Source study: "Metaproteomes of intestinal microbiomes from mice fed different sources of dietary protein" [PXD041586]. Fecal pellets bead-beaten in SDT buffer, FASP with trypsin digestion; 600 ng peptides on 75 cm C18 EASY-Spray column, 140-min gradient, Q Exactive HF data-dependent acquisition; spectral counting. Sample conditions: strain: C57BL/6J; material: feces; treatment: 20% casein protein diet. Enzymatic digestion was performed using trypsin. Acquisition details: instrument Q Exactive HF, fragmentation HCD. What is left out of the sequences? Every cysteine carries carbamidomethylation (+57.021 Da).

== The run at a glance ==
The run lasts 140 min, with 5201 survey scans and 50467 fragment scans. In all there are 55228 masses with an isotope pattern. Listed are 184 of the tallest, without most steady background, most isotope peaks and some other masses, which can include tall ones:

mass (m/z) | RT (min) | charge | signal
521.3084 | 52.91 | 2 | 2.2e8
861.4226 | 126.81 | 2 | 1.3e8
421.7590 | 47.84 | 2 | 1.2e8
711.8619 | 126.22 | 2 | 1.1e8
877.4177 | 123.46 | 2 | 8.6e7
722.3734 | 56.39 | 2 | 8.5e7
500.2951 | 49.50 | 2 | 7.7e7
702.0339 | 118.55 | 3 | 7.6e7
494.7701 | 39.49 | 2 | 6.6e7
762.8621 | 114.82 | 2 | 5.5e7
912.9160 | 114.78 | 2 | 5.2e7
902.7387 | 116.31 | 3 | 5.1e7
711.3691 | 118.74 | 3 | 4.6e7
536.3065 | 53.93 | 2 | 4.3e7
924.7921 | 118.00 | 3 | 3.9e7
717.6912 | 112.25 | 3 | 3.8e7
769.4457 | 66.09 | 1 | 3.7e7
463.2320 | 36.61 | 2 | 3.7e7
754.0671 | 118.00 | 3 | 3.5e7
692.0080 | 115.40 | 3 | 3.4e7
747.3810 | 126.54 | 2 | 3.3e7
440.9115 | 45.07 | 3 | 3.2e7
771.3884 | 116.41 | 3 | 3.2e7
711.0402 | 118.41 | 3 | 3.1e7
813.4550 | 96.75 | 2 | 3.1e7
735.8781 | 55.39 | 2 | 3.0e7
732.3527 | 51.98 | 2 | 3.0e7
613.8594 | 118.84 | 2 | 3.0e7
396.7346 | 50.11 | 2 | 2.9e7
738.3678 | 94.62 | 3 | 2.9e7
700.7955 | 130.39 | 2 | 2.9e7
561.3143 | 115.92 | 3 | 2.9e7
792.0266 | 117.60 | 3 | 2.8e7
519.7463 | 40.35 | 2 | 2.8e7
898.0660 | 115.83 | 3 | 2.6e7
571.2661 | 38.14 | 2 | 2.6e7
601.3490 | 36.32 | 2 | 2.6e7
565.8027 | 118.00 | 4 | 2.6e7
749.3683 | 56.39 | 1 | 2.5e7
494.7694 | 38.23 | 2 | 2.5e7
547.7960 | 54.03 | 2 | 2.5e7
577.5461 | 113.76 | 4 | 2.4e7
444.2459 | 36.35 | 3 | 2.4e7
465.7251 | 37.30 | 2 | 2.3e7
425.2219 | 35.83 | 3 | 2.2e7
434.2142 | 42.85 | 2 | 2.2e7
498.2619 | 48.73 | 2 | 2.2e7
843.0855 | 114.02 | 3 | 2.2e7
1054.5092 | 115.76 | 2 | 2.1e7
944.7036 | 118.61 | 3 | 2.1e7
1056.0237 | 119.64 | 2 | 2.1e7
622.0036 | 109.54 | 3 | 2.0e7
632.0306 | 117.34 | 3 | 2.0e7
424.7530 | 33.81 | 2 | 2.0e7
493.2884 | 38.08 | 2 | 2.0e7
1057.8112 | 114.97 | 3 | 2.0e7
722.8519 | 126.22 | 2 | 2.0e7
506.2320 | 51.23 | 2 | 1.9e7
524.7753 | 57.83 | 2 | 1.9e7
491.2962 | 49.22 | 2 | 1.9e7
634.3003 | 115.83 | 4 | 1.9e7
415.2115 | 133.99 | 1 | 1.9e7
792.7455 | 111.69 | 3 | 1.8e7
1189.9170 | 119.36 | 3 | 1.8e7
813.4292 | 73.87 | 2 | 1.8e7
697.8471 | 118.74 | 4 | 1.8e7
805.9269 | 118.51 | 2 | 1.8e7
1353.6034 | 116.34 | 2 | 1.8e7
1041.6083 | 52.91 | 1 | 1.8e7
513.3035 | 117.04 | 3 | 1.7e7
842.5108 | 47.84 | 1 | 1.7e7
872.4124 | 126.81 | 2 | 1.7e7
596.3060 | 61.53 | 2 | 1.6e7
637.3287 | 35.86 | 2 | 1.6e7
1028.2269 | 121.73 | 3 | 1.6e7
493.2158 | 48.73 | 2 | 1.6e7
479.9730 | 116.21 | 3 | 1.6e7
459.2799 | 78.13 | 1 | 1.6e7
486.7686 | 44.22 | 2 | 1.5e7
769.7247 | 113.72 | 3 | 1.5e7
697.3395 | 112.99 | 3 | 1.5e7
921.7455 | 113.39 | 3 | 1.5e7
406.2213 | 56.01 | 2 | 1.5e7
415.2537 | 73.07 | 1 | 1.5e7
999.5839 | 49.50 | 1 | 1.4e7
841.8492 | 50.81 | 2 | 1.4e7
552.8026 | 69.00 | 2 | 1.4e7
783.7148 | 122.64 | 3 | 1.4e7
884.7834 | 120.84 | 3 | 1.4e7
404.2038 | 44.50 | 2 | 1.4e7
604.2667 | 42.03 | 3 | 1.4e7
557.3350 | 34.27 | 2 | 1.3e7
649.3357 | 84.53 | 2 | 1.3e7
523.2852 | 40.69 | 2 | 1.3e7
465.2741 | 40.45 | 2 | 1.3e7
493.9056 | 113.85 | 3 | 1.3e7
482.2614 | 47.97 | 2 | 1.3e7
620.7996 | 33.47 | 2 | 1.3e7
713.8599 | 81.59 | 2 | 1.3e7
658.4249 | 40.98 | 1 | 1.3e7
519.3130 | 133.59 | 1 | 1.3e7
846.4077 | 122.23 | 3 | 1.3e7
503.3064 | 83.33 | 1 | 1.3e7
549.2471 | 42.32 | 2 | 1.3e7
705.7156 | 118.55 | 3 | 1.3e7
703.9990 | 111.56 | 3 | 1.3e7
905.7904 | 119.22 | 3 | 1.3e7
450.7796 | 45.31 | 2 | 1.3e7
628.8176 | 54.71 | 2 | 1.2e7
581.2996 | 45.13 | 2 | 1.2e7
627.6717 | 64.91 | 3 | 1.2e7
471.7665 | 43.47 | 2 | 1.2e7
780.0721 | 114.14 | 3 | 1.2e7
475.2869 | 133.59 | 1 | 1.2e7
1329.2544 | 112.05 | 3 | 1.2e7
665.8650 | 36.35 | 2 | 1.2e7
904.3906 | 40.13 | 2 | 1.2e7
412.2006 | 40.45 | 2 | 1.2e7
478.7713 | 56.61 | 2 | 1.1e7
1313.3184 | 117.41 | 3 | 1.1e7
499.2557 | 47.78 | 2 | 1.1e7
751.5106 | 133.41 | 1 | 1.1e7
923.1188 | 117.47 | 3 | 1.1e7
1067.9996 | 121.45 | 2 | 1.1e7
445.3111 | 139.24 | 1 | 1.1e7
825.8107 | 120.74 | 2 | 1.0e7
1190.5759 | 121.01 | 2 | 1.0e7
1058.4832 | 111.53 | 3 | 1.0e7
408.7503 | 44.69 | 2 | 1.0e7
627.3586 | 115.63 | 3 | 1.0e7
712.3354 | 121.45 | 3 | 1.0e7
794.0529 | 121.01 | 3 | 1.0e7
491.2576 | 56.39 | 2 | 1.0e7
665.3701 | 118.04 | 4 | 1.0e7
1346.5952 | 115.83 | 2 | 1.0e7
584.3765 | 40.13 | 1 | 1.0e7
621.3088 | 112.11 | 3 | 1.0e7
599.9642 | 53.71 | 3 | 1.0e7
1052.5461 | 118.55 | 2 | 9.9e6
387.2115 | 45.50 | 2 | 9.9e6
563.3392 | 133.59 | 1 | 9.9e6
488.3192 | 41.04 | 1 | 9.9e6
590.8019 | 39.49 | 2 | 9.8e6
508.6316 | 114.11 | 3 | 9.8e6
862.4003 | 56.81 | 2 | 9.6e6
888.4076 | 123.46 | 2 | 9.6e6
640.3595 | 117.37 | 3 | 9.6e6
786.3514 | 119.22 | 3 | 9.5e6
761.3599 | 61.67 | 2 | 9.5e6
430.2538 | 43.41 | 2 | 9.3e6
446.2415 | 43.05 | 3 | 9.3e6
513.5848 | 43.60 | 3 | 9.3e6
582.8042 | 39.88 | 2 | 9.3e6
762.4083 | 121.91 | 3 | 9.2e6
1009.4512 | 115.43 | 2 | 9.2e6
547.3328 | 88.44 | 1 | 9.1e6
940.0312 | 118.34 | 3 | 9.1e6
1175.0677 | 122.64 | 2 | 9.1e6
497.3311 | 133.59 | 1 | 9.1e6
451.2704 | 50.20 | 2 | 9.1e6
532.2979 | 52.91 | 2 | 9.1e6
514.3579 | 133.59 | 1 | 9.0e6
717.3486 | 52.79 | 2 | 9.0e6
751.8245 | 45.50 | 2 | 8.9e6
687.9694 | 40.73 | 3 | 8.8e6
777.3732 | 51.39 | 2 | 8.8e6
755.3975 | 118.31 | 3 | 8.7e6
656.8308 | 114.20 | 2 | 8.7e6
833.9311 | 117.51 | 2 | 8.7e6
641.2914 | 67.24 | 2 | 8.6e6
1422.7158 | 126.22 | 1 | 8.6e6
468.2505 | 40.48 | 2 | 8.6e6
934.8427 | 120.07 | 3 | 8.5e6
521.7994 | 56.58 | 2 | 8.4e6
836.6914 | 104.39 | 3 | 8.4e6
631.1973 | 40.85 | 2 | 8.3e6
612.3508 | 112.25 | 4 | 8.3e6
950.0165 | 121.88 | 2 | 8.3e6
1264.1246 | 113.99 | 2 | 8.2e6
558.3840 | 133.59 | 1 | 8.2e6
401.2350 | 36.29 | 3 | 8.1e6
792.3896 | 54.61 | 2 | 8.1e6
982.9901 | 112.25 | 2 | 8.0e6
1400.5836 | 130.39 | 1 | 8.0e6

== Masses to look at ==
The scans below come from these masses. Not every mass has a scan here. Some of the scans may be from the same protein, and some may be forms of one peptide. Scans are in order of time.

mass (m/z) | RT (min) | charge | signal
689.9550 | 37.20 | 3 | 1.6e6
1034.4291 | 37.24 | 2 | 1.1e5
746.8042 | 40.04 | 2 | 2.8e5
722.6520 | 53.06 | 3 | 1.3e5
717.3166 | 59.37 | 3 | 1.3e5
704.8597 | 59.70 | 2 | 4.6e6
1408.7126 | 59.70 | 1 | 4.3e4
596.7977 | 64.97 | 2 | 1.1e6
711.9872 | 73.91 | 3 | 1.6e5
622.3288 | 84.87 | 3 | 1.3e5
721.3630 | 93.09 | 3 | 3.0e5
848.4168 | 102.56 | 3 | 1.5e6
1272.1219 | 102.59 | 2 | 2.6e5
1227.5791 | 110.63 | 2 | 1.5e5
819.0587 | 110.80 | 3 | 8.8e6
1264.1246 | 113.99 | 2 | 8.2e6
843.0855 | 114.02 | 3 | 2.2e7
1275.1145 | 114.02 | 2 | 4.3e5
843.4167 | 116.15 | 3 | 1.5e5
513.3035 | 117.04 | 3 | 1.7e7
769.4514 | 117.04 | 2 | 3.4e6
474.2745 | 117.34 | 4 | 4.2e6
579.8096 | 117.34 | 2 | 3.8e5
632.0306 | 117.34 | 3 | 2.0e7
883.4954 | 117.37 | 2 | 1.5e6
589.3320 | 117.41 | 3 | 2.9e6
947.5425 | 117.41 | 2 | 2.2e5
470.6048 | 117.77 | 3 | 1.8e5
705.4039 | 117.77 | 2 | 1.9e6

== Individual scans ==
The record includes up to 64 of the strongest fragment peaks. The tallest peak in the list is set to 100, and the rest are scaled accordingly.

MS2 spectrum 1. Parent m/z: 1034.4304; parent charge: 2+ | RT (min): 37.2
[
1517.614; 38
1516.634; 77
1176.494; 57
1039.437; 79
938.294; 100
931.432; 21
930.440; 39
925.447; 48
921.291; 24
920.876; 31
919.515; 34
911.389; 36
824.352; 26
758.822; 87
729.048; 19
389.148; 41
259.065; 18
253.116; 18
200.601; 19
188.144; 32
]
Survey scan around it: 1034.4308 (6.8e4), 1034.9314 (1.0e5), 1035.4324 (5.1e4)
Ranked matches:
#1 IDCYPDQHGASETSCTAR, 90%
Protein: Sucrase-isomaltase, intestinal (Mgam, A0A571BF69, Mus musculus)
Annotated peaks: y7 at 824.352 | y8 at 911.389 | y10 at 1039.437 | y11 at 1176.494 | y14 at 1516.634 | y14++ at 758.822 | b3 at 389.148

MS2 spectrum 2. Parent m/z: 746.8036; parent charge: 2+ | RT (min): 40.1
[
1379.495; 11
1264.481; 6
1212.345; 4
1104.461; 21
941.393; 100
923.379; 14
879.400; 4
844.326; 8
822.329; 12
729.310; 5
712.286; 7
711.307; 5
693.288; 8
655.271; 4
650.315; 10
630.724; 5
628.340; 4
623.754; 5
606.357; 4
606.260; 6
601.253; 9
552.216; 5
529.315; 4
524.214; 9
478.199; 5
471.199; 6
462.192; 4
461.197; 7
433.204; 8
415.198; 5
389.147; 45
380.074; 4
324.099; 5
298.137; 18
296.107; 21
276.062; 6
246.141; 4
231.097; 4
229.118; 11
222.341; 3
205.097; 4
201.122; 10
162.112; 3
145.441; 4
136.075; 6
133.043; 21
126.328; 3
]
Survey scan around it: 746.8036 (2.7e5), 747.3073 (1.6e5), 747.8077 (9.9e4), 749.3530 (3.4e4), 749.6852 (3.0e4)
Relative to scan 1, the neutral mass is about 575.25 Da lighter. Shared peaks include that scan's b3. Shifted by that mass, divided by the ion's charge: scan 1's y11 to 601.253 (y6 here), y14 to 941.393 (y9 here), y14++ to 471.199 (y9++ here).
Ranked matches:
#1 IDCYPDQHGASET, 99%
Protein: Sucrase-isomaltase, intestinal (Mgam, A0A571BF69, Mus musculus)
Annotated peaks: y6 at 601.253 | y7 at 729.310 | y9 at 941.393 | y9++ at 471.199 | y10 at 1104.461 | y11 at 1264.481 | y12 at 1379.495 | b2 at 229.118 | b3 at 389.147 | b4 at 552.216 | y2-H2O at 231.097 | y7-H2O at 711.307 | y7-NH3 at 712.286 | y9-H2O at 923.379 | y9-H2O++ at 462.192 | a2 at 201.122 | a4 at 524.214 | int(DC) at 276.062 | int(CY-CO) at 296.107 | int(CY) at 324.099 | int(PDQH) at 478.199 | int(PDQHGA) at 606.260 | imm. C(cam) at 133.043 | imm. Y at 136.075

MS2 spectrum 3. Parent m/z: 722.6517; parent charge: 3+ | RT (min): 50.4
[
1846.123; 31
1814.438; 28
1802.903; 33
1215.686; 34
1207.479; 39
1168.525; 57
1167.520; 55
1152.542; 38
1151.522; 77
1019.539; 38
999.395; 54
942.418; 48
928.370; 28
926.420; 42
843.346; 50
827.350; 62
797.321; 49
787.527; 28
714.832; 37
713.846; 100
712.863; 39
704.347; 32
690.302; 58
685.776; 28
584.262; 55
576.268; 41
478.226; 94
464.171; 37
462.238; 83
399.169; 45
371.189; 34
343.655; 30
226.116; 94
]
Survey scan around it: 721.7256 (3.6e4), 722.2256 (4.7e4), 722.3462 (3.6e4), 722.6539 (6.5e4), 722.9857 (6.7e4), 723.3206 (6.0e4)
Ranked matches:
#1 HNGM[Oxidation]VNQMAPQVSYDPSM[Oxidation]K, 90%
Protein: Sucrase-isomaltase, intestinal (Mgam, A0A571BF69, Mus musculus)
Annotated peaks: y4 at 478.226 | y7 at 843.346 | y8 at 942.418 | y10 at 1167.520 | y10++ at 584.262 | b7 at 797.321 | b7++ at 399.169 | b8 at 928.370 | b9 at 999.395 | b11-NH3 at 1207.479 | int(PQVSYD) at 690.302 | y10 13C at 1168.525

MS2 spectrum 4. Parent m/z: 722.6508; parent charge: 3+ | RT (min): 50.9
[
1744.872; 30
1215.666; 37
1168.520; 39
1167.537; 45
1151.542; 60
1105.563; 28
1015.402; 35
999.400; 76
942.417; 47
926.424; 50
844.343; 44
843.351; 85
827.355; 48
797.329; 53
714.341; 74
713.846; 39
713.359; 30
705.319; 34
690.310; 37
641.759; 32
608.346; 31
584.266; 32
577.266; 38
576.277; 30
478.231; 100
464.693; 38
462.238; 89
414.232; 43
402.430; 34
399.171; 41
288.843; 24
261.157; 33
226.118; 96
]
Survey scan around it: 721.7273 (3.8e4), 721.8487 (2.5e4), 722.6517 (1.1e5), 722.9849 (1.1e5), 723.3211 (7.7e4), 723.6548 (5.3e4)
Ranked matches:
#1 HNGM[Oxidation]VNQM[Oxidation]APQVSYDPSMK, 50%
#2 HNGM[Oxidation]VNQMAPQVSYDPSM[Oxidation]K, 40%
The peaks do not settle the modification site.
Protein: Sucrase-isomaltase, intestinal (Mgam, A0A571BF69, Mus musculus)
Annotated peaks (best match): y4 at 462.238 | y5 at 577.266 | y7 at 827.355 | y8 at 926.424 | y10 at 1151.542 | y10++ at 576.277 | b7 at 797.329 | b7++ at 399.171 | b9 at 1015.402 | b15-NH3++ at 844.343 | int(QVSY) at 478.231 | int(PQVSYD) at 690.310

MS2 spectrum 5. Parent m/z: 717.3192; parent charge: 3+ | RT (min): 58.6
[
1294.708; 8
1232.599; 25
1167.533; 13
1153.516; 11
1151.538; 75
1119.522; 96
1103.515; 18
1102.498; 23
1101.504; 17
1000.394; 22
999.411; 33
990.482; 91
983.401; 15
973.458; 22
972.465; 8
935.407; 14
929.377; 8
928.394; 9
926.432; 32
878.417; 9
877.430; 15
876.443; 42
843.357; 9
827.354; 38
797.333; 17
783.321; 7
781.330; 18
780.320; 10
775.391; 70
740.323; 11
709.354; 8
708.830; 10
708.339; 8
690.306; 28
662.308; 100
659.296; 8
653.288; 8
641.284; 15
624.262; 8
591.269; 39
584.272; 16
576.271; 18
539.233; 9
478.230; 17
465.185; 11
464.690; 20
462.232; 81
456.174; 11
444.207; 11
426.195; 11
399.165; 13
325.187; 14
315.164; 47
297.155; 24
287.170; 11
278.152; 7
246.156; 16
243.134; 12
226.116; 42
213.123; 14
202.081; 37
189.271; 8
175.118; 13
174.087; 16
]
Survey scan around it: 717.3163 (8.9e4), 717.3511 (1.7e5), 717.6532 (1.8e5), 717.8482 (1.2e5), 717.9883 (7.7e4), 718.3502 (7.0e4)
Relative to scan 3, this peptide measures about 16.00 Da lighter. Recurring here: scan 3's b9. Moved by the same mass: scan 3's b7 to 781.330, y4 to 462.232, y7 to 827.354, y8 to 926.432, y10 to 1151.538.
Ranked matches:
#1 HNGMVNQM[Oxidation]APQVSYDPSMK, 70%
#2 HNGM[Oxidation]VNQMAPQVSYDPSMK, 30%
The peaks do not settle the modification site.
Protein: Sucrase-isomaltase, intestinal (Mgam, A0A571BF69, Mus musculus)
Annotated peaks (best match): y2 at 278.152 | y4 at 462.232 | y6 at 740.323 | y7 at 827.354 | y8 at 926.432 | y10 at 1151.538 | y10++ at 576.271 | b5 at 539.233 | b6 at 653.288 | b7 at 781.330 | b8 at 928.394 | b8++ at 464.690 | b9 at 999.411 | b12++ at 662.308 | b8-NH3++ at 456.174 | b9-CH4SO at 935.407 | int(APQ) at 297.155 | int(PQV) at 325.187 | int(QVSY) at 478.230 | int(PQVSYD) at 690.306
Further peaks fit a co-eluting peptide: NSLENTLAESEAR [z=2] - y1 at 175.118 | b2 at 202.081 | y2 at 246.156 | b3 at 315.164 | b4 at 444.207 | y5 at 591.269 | b6 at 659.296 | y7 at 775.391 | y8 at 876.443 | b9 at 972.465 | y9 at 990.482 | y10 at 1119.522 | y11 at 1232.599

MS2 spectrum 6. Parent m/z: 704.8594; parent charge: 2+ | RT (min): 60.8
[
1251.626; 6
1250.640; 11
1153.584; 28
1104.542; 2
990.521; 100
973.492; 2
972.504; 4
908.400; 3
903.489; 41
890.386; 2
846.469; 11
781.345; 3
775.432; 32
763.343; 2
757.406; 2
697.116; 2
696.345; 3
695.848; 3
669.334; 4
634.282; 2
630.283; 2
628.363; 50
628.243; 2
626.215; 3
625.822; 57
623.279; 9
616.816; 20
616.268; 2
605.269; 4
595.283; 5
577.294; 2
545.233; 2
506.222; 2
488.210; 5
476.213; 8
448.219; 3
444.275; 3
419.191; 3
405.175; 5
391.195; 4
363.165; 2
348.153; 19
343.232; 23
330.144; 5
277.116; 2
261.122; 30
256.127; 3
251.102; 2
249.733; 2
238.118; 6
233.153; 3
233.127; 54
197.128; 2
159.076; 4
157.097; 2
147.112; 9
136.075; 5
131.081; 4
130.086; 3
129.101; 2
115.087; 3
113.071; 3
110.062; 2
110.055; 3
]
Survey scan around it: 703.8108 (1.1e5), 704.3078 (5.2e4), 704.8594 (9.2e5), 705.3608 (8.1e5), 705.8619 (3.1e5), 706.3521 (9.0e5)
Ranked matches:
#1 ASPYSGAFPSTPVK, 99%
Protein: Sucrase-isomaltase, intestinal (Mgam, A0A571BF69, Mus musculus)
Annotated peaks: y1 at 147.112 | y3 at 343.232 | y4 at 444.275 | y6 at 628.363 | y7 at 775.432 | y8 at 846.469 | y9 at 903.489 | y10 at 990.521 | y11 at 1153.584 | y11++ at 577.294 | y12 at 1250.640 | y12++ at 625.822 | y13++ at 669.334 | b2 at 159.076 | b3 at 256.127 | b4 at 419.191 | b5 at 506.222 | b7 at 634.282 | b8 at 781.345 | y1-H2O at 129.101 | y1-NH3 at 130.086 | y10-H2O at 972.504 | y10-NH3 at 973.492 | y12-H2O++ at 616.816 | b3-H2O at 238.118 | b5-H2O at 488.210 | b6-H2O at 545.233 | b7-H2O at 616.268 | b8-H2O at 763.343 | a2 at 131.081 | a4 at 391.195 | prec-H2O++ at 695.848 | prec-NH3++ at 696.345 | int(PV) at 197.128 | int(PY-CO) at 233.127 | int(YS) at 251.102 | int(PY) at 261.122 | int(SPY-H2O) at 330.144 | int(SPY) at 348.153 | int(SGAF) at 363.165 | int(PYSG) at 405.175 | int(PYSGA) at 476.213 | int(PYSGAF) at 623.279 | imm. Y at 136.075

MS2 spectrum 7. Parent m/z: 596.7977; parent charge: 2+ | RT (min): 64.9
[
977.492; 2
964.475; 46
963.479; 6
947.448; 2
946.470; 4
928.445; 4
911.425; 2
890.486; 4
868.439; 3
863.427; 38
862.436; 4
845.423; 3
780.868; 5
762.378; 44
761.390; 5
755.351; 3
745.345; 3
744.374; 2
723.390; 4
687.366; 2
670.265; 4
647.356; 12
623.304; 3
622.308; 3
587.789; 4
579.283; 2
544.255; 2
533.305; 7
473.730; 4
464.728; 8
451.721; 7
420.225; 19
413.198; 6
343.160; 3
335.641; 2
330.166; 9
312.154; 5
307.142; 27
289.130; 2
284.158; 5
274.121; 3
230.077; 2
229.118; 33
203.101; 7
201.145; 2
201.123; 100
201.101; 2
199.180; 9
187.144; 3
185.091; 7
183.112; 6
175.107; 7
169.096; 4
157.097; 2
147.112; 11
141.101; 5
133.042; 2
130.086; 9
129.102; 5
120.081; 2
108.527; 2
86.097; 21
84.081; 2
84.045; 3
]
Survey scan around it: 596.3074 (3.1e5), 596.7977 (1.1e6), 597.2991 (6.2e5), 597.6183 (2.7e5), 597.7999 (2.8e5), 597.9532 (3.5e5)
Ranked matches:
#1 DLTTN[Deamidated]NILCK, 95%
Protein: Sucrase-isomaltase, intestinal (Mgam, A0A571BF69, Mus musculus)
Annotated peaks: y1 at 147.112 | y2 at 307.142 | y3 at 420.225 | y4 at 533.305 | y5 at 647.356 | y6 at 762.378 | y7 at 863.427 | y8 at 964.475 | b2 at 229.118 | b3 at 330.166 | y1-H2O at 129.102 | y1-NH3 at 130.086 | y2-H2O at 289.130 | y6-NH3 at 745.345 | y7-H2O at 845.423 | y8-H2O at 946.470 | y8-NH3 at 947.448 | y8-H2O++ at 473.730 | b3-H2O at 312.154 | b4-H2O at 413.198 | b7-H2O at 755.351 | b8-H2O at 868.439 | a2 at 201.123 | prec-H2O++ at 587.789 | int(TT-CO) at 175.107 | int(TT-H2O) at 185.091 | int(TT) at 203.101 | int(N[Deamidated]N) at 230.077 | int(LC) at 274.121 | int(N[Deamidated]NI) at 343.160 | imm. K-NH3 at 84.081 | imm. L/I at 86.097 | imm. C(cam) at 133.042

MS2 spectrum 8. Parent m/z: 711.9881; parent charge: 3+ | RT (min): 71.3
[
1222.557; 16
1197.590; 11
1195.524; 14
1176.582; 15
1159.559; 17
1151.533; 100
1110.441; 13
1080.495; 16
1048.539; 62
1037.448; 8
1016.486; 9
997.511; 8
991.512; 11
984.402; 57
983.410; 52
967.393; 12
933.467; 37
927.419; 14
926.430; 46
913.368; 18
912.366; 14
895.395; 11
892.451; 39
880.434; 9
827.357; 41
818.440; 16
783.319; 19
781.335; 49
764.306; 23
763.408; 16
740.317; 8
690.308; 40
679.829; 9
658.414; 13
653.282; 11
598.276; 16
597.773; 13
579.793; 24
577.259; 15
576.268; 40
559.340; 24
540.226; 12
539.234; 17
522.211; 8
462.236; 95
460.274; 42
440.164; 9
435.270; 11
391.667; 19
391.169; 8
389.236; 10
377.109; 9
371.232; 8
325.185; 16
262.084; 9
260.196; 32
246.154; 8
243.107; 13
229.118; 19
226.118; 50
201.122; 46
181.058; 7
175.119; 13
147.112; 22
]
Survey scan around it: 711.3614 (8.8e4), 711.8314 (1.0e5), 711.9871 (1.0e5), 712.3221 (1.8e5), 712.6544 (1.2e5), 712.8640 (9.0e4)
Ranked matches:
#1 HNGMVNQMAPQVSYDPSMK, 99%
Protein: Sucrase-isomaltase, intestinal (Mgam, A0A571BF69, Mus musculus)
Annotated peaks: y1 at 147.112 | y4 at 462.236 | y5 at 577.259 | y6 at 740.317 | y7 at 827.357 | y8 at 926.430 | y10 at 1151.533 | y10++ at 576.268 | y11 at 1222.557 | b4 at 440.164 | b5 at 539.234 | b6 at 653.282 | b7 at 781.335 | b7++ at 391.169 | b8 at 912.366 | b9 at 983.410 | y9-NH3 at 1037.448 | b5-NH3 at 522.211 | b7-NH3 at 764.306 | int(PQV) at 325.185 | int(PQVSYD) at 690.308
Further peaks fit a co-eluting peptide: DLNM[Oxidation]DCVVAEIK [z=2] - b2 at 229.118 | y2 at 260.196 | y3 at 389.236 | y4 at 460.274 | y5 at 559.340 | y7 at 818.440 | y8 at 933.467 | y9 at 1080.495

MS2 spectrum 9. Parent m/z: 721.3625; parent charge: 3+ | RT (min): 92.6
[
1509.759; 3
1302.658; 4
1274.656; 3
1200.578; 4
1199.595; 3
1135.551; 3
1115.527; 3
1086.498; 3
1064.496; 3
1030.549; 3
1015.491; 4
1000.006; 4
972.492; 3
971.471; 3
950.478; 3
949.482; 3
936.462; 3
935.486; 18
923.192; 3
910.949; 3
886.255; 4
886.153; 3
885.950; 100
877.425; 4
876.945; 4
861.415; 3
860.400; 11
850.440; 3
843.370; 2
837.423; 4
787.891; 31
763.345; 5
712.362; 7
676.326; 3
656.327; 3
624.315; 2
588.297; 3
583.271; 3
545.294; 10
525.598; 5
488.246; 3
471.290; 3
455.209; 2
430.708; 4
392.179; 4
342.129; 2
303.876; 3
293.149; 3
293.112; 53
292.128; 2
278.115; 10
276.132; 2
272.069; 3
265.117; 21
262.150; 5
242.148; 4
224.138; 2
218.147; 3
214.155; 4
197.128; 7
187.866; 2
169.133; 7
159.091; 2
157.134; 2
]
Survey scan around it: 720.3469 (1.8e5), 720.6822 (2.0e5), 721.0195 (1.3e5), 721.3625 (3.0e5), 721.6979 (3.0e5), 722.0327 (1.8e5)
Ranked matches: unassigned

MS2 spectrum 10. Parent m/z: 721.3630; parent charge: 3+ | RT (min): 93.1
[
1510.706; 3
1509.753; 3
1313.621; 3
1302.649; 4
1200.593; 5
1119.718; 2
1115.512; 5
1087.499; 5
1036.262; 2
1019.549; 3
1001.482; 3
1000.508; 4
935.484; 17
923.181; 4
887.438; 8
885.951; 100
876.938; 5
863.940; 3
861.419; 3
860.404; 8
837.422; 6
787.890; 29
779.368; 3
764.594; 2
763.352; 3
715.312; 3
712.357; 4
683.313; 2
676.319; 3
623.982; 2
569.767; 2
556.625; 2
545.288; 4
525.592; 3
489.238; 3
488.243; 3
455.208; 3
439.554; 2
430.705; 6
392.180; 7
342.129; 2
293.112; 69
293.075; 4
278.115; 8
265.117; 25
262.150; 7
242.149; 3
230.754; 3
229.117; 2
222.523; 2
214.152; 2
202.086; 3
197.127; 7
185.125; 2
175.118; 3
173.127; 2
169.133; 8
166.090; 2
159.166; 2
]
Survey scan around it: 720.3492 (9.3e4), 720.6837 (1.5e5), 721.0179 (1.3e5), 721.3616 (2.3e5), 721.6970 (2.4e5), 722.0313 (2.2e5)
Ranked matches: unidentified

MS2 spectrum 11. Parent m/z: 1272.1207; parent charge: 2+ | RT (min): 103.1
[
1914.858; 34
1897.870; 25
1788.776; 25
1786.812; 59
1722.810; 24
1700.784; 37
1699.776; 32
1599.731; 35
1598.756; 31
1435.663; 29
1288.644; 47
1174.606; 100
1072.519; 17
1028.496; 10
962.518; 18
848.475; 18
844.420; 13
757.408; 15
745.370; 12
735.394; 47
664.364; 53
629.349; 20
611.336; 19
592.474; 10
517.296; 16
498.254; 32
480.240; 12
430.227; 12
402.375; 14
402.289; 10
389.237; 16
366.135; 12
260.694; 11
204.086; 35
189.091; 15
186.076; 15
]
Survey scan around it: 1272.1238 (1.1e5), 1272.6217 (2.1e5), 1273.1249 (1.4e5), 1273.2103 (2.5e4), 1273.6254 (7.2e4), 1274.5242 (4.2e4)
Ranked matches:
#1 LDVSTLQSTYM[Oxidation]NPDNLAFQEIK, 99%
Protein: Sucrase-isomaltase, intestinal (Mgam, A0A571BF69, Mus musculus)
Annotated peaks: y3 at 389.237 | y4 at 517.296 | y5 at 664.364 | y6 at 735.394 | y7 at 848.475 | y8 at 962.518 | y10 at 1174.606 | y11 at 1288.644 | y12 at 1435.663 | y13 at 1598.756 | y14 at 1699.776 | y15 at 1786.812 | y16 at 1914.858 | b6 at 629.349 | b7 at 757.408 | b8 at 844.420 | y15-CH4SO at 1722.810 | y16-NH3 at 1897.870 | b5-H2O at 498.254 | b6-H2O at 611.336 | int(STLQ) at 430.227 | y14 13C at 1700.784

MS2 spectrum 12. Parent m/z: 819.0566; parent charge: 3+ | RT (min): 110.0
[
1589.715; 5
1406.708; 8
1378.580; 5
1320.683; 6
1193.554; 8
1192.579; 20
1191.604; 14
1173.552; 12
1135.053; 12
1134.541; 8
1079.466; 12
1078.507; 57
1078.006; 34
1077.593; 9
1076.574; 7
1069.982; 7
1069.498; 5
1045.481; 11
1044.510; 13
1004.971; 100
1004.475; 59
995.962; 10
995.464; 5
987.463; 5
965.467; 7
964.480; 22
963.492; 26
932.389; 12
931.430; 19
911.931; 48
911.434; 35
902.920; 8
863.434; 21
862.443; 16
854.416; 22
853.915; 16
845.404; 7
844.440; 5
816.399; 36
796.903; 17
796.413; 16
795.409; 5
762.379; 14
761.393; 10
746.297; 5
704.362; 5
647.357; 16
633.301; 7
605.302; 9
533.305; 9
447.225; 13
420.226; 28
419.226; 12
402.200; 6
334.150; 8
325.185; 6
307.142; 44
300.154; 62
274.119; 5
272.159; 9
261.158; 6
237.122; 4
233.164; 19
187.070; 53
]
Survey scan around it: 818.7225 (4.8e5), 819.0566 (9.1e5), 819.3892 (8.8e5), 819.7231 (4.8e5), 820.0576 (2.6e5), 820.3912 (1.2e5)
Against scan 7, this peptide measures about 1262.57 Da heavier. Recurring here: scan 7's y2, y3, y4, y5, y6, y7 and y8.
Ranked matches:
#1 GELFWDDGQSKDLTTN[Deamidated]NILCK, 80%
Protein: Sucrase-isomaltase, intestinal (Mgam, A0A571BF69, Mus musculus), if the peptide is right
Annotated peaks: y2 at 307.142 | y3 at 420.226 | y4 at 533.305 | y5 at 647.357 | y6 at 762.379 | y7 at 863.434 | y8 at 964.480 | y10 at 1192.579 | y11 at 1320.683 | y12++ at 704.362 | y14++ at 796.903 | y15++ at 854.416 | y16++ at 911.931 | y17++ at 1004.971 | y18++ at 1078.507 | y19++ at 1135.053 | b2 at 187.070 | b3 at 300.154 | b4 at 447.225 | b5 at 633.301 | b12 at 1378.580 | y7-H2O at 845.404 | y16-H2O++ at 902.920 | y17-H2O++ at 995.962 | y18-H2O++ at 1069.498 | y18-NH3++ at 1069.982 | a3 at 272.159 | a4 at 419.226 | int(LF-CO) at 233.164 | int(LF) at 261.158

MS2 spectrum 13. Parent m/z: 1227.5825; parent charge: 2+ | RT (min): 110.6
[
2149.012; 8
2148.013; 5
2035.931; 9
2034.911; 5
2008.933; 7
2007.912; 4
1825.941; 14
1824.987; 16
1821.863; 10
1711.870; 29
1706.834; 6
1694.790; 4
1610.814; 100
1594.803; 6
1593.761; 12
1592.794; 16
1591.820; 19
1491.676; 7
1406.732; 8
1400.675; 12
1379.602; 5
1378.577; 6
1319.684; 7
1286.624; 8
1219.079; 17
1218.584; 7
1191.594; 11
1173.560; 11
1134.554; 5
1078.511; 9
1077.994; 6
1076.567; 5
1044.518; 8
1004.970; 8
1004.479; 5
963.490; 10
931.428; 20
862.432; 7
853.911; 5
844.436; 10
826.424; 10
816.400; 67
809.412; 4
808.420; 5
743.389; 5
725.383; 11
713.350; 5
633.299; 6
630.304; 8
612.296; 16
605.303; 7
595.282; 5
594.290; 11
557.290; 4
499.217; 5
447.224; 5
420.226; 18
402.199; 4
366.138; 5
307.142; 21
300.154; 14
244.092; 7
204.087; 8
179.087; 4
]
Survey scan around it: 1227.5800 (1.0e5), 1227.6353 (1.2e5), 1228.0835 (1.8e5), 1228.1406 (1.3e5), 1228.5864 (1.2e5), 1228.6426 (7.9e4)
Ranked matches:
#1 GELFWDDGQSKDLTTNNILCK, 99%
Protein: Sucrase-isomaltase, intestinal (Mgam, A0A571BF69, Mus musculus)
Annotated peaks: y2 at 307.142 | y3 at 420.226 | y7 at 862.432 | y8 at 963.490 | y9 at 1076.567 | y10 at 1191.594 | y11 at 1319.684 | y12 at 1406.732 | y14 at 1591.820 | y15 at 1706.834 | y15++ at 853.911 | y16 at 1821.863 | y17 at 2007.912 | y17++ at 1004.479 | y18++ at 1077.994 | y19++ at 1134.554 | b3 at 300.154 | b4 at 447.224 | b5 at 633.299 | b12 at 1378.577 | b13 at 1491.676 | b18 at 2034.911 | b19 at 2148.013 | y7-H2O at 844.436 | a5 at 605.303 | prec-H2O++ at 1218.584 | prec-NH3++ at 1219.079 | y17 13C at 2008.933 | b18 13C at 2035.931 | b19 13C at 2149.012

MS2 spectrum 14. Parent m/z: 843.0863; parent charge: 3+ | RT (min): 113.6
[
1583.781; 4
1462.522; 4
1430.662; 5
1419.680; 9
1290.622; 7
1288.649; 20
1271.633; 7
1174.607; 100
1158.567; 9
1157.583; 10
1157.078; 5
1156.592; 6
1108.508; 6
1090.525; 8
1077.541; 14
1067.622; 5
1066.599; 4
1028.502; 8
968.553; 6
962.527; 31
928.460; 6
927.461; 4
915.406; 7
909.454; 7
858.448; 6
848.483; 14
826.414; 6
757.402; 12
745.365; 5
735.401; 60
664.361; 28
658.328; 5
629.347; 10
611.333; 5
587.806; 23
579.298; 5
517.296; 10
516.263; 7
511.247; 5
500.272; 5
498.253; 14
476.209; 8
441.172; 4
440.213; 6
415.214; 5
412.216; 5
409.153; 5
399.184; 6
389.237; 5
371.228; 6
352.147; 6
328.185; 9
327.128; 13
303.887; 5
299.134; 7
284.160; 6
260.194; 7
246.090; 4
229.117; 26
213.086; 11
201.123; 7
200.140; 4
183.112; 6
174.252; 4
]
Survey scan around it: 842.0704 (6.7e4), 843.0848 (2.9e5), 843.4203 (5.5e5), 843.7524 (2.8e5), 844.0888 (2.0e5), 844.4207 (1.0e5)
Relative to scan 11, the neutral mass is about 15.99 Da lighter. Shared peaks include that scan's y3, y4, y5, y6, y7, y8, y10 and y11. Shifted by that mass: that scan's y12 to 1419.680.
Ranked matches:
#1 LDVSTLQSTYMNPDNLAFQEIK, 99%
Protein: Sucrase-isomaltase, intestinal (Mgam, A0A571BF69, Mus musculus)
Annotated peaks: y2 at 260.194 | y3 at 389.237 | y4 at 517.296 | y5 at 664.361 | y6 at 735.401 | y7 at 848.483 | y8 at 962.527 | y9 at 1077.541 | y10 at 1174.607 | y10++ at 587.806 | y11 at 1288.649 | y12 at 1419.680 | b2 at 229.117 | b3 at 328.185 | b4 at 415.214 | b5 at 516.263 | b6 at 629.347 | b7 at 757.402 | y3-H2O at 371.228 | y4-NH3 at 500.272 | y10-H2O at 1156.592 | y10-NH3 at 1157.583 | y10-NH3++ at 579.298 | y11-NH3 at 1271.633 | b5-H2O at 498.253 | b6-H2O at 611.333 | b9-H2O at 927.461 | b9-NH3 at 928.460 | b10-H2O at 1090.525 | a2 at 201.123 | int(PD) at 213.086 | int(MN) at 246.090 | int(NPD) at 327.128 | int(STY) at 352.147 | int(YMN) at 409.153 | int(PDNL) at 440.213 | int(NPDN) at 441.172 | int(AFQE) at 476.209 | int(PDNLA) at 511.247

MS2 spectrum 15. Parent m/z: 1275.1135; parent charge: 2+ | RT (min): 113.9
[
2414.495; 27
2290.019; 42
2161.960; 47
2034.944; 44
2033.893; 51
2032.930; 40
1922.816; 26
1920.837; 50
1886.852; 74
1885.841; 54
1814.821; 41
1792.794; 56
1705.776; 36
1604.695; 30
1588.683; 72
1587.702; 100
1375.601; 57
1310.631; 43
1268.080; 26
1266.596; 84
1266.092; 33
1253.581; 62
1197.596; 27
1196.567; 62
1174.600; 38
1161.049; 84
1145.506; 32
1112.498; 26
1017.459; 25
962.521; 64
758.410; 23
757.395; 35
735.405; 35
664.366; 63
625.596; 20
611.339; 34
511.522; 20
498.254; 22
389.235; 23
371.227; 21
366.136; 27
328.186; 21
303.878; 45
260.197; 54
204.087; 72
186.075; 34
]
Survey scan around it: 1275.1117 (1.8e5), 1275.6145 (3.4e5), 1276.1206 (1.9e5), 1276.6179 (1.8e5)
Ranked matches: none found

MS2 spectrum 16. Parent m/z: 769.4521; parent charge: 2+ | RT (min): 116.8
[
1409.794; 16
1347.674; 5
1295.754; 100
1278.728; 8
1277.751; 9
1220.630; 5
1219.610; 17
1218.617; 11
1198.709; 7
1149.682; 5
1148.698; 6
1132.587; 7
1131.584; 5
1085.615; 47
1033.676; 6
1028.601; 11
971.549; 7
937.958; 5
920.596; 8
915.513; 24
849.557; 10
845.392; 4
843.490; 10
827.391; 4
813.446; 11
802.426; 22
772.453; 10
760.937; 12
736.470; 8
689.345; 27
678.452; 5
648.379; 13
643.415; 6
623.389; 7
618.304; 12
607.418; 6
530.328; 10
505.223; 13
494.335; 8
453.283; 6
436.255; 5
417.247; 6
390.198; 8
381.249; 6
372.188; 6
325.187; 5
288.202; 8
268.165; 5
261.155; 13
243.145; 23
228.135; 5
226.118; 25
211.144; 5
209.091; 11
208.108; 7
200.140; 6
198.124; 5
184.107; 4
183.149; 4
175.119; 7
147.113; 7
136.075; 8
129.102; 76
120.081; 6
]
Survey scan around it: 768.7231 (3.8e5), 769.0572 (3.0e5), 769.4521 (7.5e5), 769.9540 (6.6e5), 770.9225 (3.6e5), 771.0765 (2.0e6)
Ranked matches:
#1 KNPLGLLIALDENK, 99%
Protein: Sucrase-isomaltase, intestinal (Mgam, A0A571BF69, Mus musculus)
Annotated peaks: y1 at 147.113 | y2 at 261.155 | y3 at 390.198 | y4 at 505.223 | y5 at 618.304 | y6 at 689.345 | y7 at 802.426 | y8 at 915.513 | y9 at 1028.601 | y10 at 1085.615 | y11 at 1198.709 | y12 at 1295.754 | y12++ at 648.379 | y13 at 1409.794 | b2 at 243.145 | b4 at 453.283 | b6 at 623.389 | b7 at 736.470 | b8 at 849.557 | b9 at 920.596 | b10 at 1033.676 | b11 at 1148.698 | b12 at 1277.751 | y1-H2O at 129.102 | y3-H2O at 372.188 | y12-NH3 at 1278.728 | b2-NH3 at 226.118 | b4-NH3 at 436.255 | prec-NH3++ at 760.937 | int(PL-CO) at 183.149 | int(PL) at 211.144 | int(PLG) at 268.165 | int(NPL) at 325.187 | int(PLGL) at 381.249 | int(PLGLL) at 494.335 | int(PLGLLI) at 607.418
Further peaks fit a co-eluting peptide: QVVSSSEQLQSCQAEIIELR [z=3] - y1 at 175.119 | b2 at 228.135 | y2 at 288.202 | y3 at 417.247 | y4 at 530.328 | y5 at 643.415 | y6 at 772.453 | y7 at 843.490 | y8 at 971.549 | y9 at 1131.584 | y10 at 1218.617

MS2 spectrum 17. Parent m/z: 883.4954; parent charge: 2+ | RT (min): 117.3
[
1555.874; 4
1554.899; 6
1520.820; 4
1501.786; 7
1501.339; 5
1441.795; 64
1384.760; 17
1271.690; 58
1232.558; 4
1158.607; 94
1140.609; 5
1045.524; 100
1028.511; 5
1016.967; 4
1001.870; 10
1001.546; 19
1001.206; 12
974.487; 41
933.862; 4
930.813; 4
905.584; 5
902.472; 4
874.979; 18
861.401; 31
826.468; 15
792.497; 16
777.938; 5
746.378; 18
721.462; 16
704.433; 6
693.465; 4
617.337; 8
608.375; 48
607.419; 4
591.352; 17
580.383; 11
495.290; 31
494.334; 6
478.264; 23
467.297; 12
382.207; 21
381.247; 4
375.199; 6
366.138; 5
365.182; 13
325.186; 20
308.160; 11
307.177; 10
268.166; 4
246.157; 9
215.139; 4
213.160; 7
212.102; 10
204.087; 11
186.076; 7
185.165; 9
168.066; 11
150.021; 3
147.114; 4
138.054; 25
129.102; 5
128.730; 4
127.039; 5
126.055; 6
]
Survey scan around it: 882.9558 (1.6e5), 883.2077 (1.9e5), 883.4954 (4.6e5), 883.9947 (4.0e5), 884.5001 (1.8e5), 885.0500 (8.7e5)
Ranked matches:
#1 NPLGLLIALDENKEAR, 99%
Protein: Sucrase-isomaltase, intestinal (Mgam, A0A571BF69, Mus musculus)
Annotated peaks: y2 at 246.157 | y3 at 375.199 | y5 at 617.337 | y6 at 746.378 | y7 at 861.401 | y8 at 974.487 | y9 at 1045.524 | y10 at 1158.607 | y11 at 1271.690 | y12 at 1384.760 | y13 at 1441.795 | y14 at 1554.899 | y14++ at 777.938 | y15++ at 826.468 | b2 at 212.102 | b3 at 325.186 | b4 at 382.207 | b5 at 495.290 | b6 at 608.375 | b7 at 721.462 | b8 at 792.497 | b9 at 905.584 | b14 at 1520.820 | y9-NH3 at 1028.511 | y10-H2O at 1140.609 | b3-H2O at 307.177 | b3-NH3 at 308.160 | b4-NH3 at 365.182 | b5-NH3 at 478.264 | b6-NH3 at 591.352 | b7-NH3 at 704.433 | a5 at 467.297 | a6 at 580.383 | a7 at 693.465 | prec-NH3++ at 874.979 | int(PLG) at 268.166 | int(PLGL) at 381.247 | int(PLGLL) at 494.334 | int(PLGLLI) at 607.419

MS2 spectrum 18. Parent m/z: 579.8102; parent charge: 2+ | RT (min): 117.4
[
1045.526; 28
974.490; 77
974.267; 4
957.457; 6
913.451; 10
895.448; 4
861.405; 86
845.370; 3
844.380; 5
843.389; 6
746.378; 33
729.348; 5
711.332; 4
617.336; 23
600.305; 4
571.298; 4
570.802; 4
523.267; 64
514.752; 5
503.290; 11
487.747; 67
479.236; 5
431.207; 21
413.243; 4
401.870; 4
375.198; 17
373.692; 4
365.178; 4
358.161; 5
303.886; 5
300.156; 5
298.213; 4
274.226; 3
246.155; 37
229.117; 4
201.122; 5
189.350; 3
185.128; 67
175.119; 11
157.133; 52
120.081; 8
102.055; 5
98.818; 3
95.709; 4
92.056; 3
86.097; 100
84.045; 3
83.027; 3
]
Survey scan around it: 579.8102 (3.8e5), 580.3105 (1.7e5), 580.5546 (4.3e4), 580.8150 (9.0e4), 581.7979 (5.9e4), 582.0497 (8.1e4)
Against scan 17, the neutral mass is about 607.37 Da lighter. The two peak together, so the shorter may have broken off the longer in the ion source. Shared peaks include that scan's y2, y3, y5, y6, y7, y8 and y9. Moved by the same mass: that scan's b8 to 185.128 (b2 here), b9 to 298.213 (b3 here).
Ranked matches:
#1 IALDENKEAR, 99%
Protein: Sucrase-isomaltase, intestinal (Mgam, A0A571BF69, Mus musculus)
Annotated peaks: y1 at 175.119 | y2 at 246.155 | y3 at 375.198 | y4 at 503.290 | y5 at 617.336 | y6 at 746.378 | y6++ at 373.692 | y7 at 861.405 | y7++ at 431.207 | y8 at 974.490 | y8++ at 487.747 | y9 at 1045.526 | y9++ at 523.267 | b2 at 185.128 | b3 at 298.213 | b4 at 413.243 | y5-NH3 at 600.305 | y6-NH3 at 729.348 | y6-NH3++ at 365.178 | y7-H2O at 843.389 | y7-NH3 at 844.380 | y8-NH3 at 957.457 | y8-NH3++ at 479.236 | y9-NH3++ at 514.752 | b8-H2O at 895.448 | a2 at 157.133 | prec-H2O++ at 570.802 | prec-NH3++ at 571.298 | int(LD-CO) at 201.122 | int(LD) at 229.117 | int(ALD) at 300.156 | int(LDE) at 358.161 | imm. E-H2O at 84.045 | imm. L/I at 86.097 | imm. E at 102.055

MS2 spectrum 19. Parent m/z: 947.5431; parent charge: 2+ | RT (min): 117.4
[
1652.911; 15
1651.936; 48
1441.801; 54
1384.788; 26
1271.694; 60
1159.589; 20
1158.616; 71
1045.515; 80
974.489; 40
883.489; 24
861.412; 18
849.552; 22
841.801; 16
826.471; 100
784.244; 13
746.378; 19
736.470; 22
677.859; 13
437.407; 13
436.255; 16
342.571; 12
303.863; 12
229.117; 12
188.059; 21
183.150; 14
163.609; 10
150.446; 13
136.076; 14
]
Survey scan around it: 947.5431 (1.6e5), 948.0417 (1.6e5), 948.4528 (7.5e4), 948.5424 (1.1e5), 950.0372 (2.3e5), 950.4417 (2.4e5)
Compared with scan 17, this peptide measures about 128.10 Da heavier. Shared peaks include that scan's y6, y7, y8, y10, y11, y12, y13 and y15++. Shifted by that mass: scan 17's b6 to 736.470 (b7 here), b7 to 849.552 (b8 here).
Ranked matches:
#1 KNPLGLLIALDENKEAR, 99%
Protein: Sucrase-isomaltase, intestinal (Mgam, A0A571BF69, Mus musculus)
Annotated peaks: y6 at 746.378 | y7 at 861.412 | y8 at 974.489 | y10 at 1158.616 | y11 at 1271.694 | y12 at 1384.788 | y13 at 1441.801 | y15 at 1651.936 | y15++ at 826.471 | y16++ at 883.489 | b7 at 736.470 | b8 at 849.552 | b4-NH3 at 436.255 | int(LD) at 229.117

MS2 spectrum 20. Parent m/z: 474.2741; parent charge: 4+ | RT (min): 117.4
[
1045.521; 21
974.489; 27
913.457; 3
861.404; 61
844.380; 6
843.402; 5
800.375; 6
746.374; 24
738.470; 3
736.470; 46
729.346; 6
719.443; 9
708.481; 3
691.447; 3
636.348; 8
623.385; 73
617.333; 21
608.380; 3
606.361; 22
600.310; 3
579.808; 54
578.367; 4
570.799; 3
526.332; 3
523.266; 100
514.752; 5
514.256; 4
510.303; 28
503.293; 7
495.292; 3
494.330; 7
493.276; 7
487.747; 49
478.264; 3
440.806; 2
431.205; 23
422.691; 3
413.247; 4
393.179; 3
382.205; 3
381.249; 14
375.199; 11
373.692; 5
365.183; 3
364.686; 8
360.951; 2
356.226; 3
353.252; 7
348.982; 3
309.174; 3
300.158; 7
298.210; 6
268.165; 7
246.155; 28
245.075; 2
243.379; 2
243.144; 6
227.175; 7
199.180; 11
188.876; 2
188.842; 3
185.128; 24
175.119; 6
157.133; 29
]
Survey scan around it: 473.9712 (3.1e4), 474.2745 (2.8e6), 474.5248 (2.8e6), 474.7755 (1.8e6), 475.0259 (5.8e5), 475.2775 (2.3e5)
Same neutral mass as scan 19, at another charge and at about the same time. Shared peaks include scan 19's b7, y6, y7 and y8.
Ranked matches:
#1 KNPLGLLIALDENKEAR, 99%
Protein: Sucrase-isomaltase, intestinal (Mgam, A0A571BF69, Mus musculus)
Annotated peaks: y1 at 175.119 | y2 at 246.155 | y3 at 375.199 | y4 at 503.293 | y5 at 617.333 | y5++ at 309.174 | y6 at 746.374 | y6++ at 373.692 | y7 at 861.404 | y7++ at 431.205 | y8 at 974.489 | y8++ at 487.747 | y9 at 1045.521 | y9++ at 523.266 | y10++ at 579.808 | y11++ at 636.348 | b2 at 243.144 | b5 at 510.303 | b6 at 623.385 | b7 at 736.470 | y5-NH3 at 600.310 | y6-NH3 at 729.346 | y6-H2O++ at 364.686 | y6-NH3++ at 365.183 | y7-NH3 at 844.380 | y7-NH3++ at 422.691 | y9-H2O++ at 514.256 | y9-NH3++ at 514.752 | y10-H2O++ at 570.799 | b5-NH3 at 493.276 | b6-NH3 at 606.361 | b7-NH3 at 719.443 | int(IA-CO) at 157.133 | int(IA) at 185.128 | int(LL-CO) at 199.180 | int(LL) at 227.175 | int(DE) at 245.075 | int(PLG) at 268.165 | int(LIA) at 298.210 | int(PLGL) at 381.249 | int(NPLG) at 382.205 | int(PLGLL) at 494.330

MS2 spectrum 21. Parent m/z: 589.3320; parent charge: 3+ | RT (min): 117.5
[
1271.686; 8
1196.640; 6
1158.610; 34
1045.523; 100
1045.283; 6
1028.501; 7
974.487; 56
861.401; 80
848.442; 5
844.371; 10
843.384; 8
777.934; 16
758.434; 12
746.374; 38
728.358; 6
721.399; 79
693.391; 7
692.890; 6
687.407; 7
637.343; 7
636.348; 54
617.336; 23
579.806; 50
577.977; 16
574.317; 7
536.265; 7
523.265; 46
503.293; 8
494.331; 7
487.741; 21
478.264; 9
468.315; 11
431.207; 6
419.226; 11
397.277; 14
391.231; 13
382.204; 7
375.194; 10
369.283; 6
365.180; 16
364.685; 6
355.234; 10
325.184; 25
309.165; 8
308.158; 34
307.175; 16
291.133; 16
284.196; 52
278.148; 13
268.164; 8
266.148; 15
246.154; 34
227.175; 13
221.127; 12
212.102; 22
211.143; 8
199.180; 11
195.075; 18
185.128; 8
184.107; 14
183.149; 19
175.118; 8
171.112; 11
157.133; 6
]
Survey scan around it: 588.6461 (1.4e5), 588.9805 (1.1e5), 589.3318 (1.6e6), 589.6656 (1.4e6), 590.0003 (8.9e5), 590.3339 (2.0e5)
Same neutral mass as scan 17, in a different charge state and at about the same time. Recurring here: scan 17's y5, y6, y7, y8, y9, y10, y11 and y14++.
Ranked matches:
#1 NPLGLLIALDENKEAR, 99%
Protein: Sucrase-isomaltase, intestinal (Mgam, A0A571BF69, Mus musculus)
Annotated peaks: y1 at 175.118 | y2 at 246.154 | y3 at 375.194 | y4 at 503.293 | y5 at 617.336 | y6 at 746.374 | y7 at 861.401 | y7++ at 431.207 | y8 at 974.487 | y8++ at 487.741 | y9 at 1045.523 | y9++ at 523.265 | y10 at 1158.610 | y10++ at 579.806 | y11 at 1271.686 | y11++ at 636.348 | y12++ at 692.890 | y13++ at 721.399 | y14++ at 777.934 | b2 at 212.102 | b3 at 325.184 | b4 at 382.204 | y6-H2O at 728.358 | y6-H2O++ at 364.685 | y7-H2O at 843.384 | y7-NH3 at 844.371 | y9-NH3 at 1028.501 | b2-NH3 at 195.075 | b3-H2O at 307.175 | b3-NH3 at 308.158 | b4-NH3 at 365.180 | b5-NH3 at 478.264 | a2 at 184.107 | int(IA-CO) at 157.133 | int(LG) at 171.112 | int(PL-CO) at 183.149 | int(IA) at 185.128 | int(LL-CO) at 199.180 | int(PL) at 211.143 | int(LL) at 227.175 | int(PLG) at 268.164 | int(LGL) at 284.196 | int(LGLL) at 397.277 | int(PLGLL) at 494.331 | y12++ 13C at 693.391

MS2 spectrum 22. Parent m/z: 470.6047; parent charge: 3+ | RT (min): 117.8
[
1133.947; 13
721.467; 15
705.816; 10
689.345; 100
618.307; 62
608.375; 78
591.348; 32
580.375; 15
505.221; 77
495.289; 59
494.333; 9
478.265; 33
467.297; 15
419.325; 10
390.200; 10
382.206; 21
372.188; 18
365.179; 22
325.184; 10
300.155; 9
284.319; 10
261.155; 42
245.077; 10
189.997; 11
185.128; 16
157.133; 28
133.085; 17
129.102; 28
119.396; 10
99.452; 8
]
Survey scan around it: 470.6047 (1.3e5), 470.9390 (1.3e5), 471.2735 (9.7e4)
Relative to scan 16, the neutral mass is about 128.10 Da lighter. The peaks in common include scan 16's y2, y3, y4, y5 and y6. Shifted by that mass: scan 16's b4 to 325.184 (b3 here), b6 to 495.289 (b5 here), b7 to 608.375 (b6 here), b8 to 721.467 (b7 here).
Ranked matches:
#1 NPLGLLIALDENK, 90%
#2 NPLGLIIALDENK, 5%
The I/L forms fit the peaks equally well.
Protein: Sucrase-isomaltase, intestinal (Mgam, A0A571BF69, Mus musculus)
Annotated peaks (best match): y2 at 261.155 | y3 at 390.200 | y4 at 505.221 | y5 at 618.307 | y6 at 689.345 | b3 at 325.184 | b4 at 382.206 | b5 at 495.289 | b6 at 608.375 | b7 at 721.467 | y1-H2O at 129.102 | y3-H2O at 372.188 | b4-NH3 at 365.179 | b5-NH3 at 478.265 | b6-NH3 at 591.348 | a5 at 467.297 | a6 at 580.375 | int(IA-CO) at 157.133 | int(IA) at 185.128 | int(DE) at 245.077 | int(ALD) at 300.155 | int(PLGLL) at 494.333

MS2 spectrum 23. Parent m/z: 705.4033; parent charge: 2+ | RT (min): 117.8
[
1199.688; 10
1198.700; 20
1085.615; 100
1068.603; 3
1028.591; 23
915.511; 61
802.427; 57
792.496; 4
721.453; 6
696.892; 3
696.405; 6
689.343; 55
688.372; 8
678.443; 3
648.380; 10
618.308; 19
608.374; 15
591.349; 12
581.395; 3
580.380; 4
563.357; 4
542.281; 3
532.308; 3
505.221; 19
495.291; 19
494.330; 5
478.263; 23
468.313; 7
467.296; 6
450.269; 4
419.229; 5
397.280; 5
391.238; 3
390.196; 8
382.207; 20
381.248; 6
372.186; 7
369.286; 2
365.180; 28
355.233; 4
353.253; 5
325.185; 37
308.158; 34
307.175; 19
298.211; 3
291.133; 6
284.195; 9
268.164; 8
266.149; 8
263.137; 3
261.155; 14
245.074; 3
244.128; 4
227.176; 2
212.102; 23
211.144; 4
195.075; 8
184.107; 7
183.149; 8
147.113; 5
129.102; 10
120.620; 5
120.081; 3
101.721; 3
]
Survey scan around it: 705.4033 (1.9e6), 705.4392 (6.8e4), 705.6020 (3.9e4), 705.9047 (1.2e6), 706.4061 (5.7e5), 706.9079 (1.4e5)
The same neutral mass as scan 22, in a different charge state and at about the same time. Recurring here: that scan's b5, b6, b7, y2, y3, y4, y5 and y6.
Ranked matches:
#1 NPLGLLIALDENK, 90%
#2 NPLGLIIALDENK, 5%
The I/L forms fit the peaks equally well.
Protein: Sucrase-isomaltase, intestinal (Mgam, A0A571BF69, Mus musculus)
Annotated peaks (best match): y1 at 147.113 | y2 at 261.155 | y3 at 390.196 | y4 at 505.221 | y5 at 618.308 | y6 at 689.343 | y7 at 802.427 | y8 at 915.511 | y9 at 1028.591 | y10 at 1085.615 | y11 at 1198.700 | y12++ at 648.380 | b2 at 212.102 | b3 at 325.185 | b4 at 382.207 | b5 at 495.291 | b6 at 608.374 | b7 at 721.453 | b8 at 792.496 | y1-H2O at 129.102 | y2-NH3 at 244.128 | y3-H2O at 372.186 | b2-NH3 at 195.075 | b3-H2O at 307.175 | b3-NH3 at 308.158 | b4-NH3 at 365.180 | b5-NH3 at 478.263 | b6-NH3 at 591.349 | a2 at 184.107 | a5 at 467.296 | a6 at 580.380 | prec-NH3++ at 696.892 | int(PL-CO) at 183.149 | int(PL) at 211.144 | int(LL) at 227.176 | int(DE) at 245.074 | int(PLG) at 268.164 | int(LGL) at 284.195 | int(LIA) at 298.211 | int(PLGL) at 381.248 | int(LGLL) at 397.280 | int(PLGLL) at 494.330

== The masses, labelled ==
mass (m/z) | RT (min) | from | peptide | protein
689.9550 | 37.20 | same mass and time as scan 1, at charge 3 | IDCYPDQHGASETSCTAR | Mgam
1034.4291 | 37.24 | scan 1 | IDCYPDQHGASETSCTAR | Mgam
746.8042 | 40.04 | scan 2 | IDCYPDQHGASET | Mgam
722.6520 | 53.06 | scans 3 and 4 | HNGM[Oxidation]VNQMAPQVSYDPSM[Oxidation]K | Mgam
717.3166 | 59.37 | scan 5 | HNGMVNQM[Oxidation]APQVSYDPSMK (site uncertain) | Mgam
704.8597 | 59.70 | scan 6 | ASPYSGAFPSTPVK | Mgam
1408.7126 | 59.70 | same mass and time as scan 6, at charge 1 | ASPYSGAFPSTPVK | Mgam
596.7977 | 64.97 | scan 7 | DLTTN[Deamidated]NILCK | Mgam
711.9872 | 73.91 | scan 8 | HNGMVNQMAPQVSYDPSMK | Mgam
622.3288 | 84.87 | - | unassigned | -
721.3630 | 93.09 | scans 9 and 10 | unassigned | -
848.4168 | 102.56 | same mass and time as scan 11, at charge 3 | LDVSTLQSTYM[Oxidation]NPDNLAFQEIK | Mgam
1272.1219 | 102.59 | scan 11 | LDVSTLQSTYM[Oxidation]NPDNLAFQEIK | Mgam
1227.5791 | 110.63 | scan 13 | GELFWDDGQSKDLTTNNILCK | Mgam
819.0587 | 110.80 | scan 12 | GELFWDDGQSKDLTTN[Deamidated]NILCK (uncertain) | Mgam, if the peptide is right
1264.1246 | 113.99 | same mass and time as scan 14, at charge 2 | LDVSTLQSTYMNPDNLAFQEIK | Mgam
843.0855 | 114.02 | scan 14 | LDVSTLQSTYMNPDNLAFQEIK | Mgam
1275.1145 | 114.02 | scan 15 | unassigned | -
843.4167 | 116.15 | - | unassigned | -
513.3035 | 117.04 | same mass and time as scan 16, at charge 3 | KNPLGLLIALDENK | Mgam
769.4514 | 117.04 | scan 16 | KNPLGLLIALDENK | Mgam
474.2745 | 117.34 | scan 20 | KNPLGLLIALDENKEAR | Mgam
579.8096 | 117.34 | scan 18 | IALDENKEAR | Mgam
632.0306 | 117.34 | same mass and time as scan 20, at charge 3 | KNPLGLLIALDENKEAR | Mgam
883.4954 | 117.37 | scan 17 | NPLGLLIALDENKEAR | Mgam
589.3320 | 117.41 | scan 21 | NPLGLLIALDENKEAR | Mgam
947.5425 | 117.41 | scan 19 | KNPLGLLIALDENKEAR | Mgam
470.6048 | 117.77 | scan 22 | NPLGLLIALDENK | Mgam
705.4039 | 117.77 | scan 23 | NPLGLLIALDENK | Mgam

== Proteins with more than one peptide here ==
- Scans 1, 2, 3, 4, 5, 6, 7, 8, 11, 13, 14, 16, 17, 18, 19, 20, 21, 22 and 23: 12 peptides of Sucrase-isomaltase, intestinal (Mgam, A0A571BF69, Mus musculus). These scans cover residues 2600-2637, 2645-2666, 2680-2698, 2727-2744 and 2786-2799 of its 3616 residues. Scan 12 may belong here too.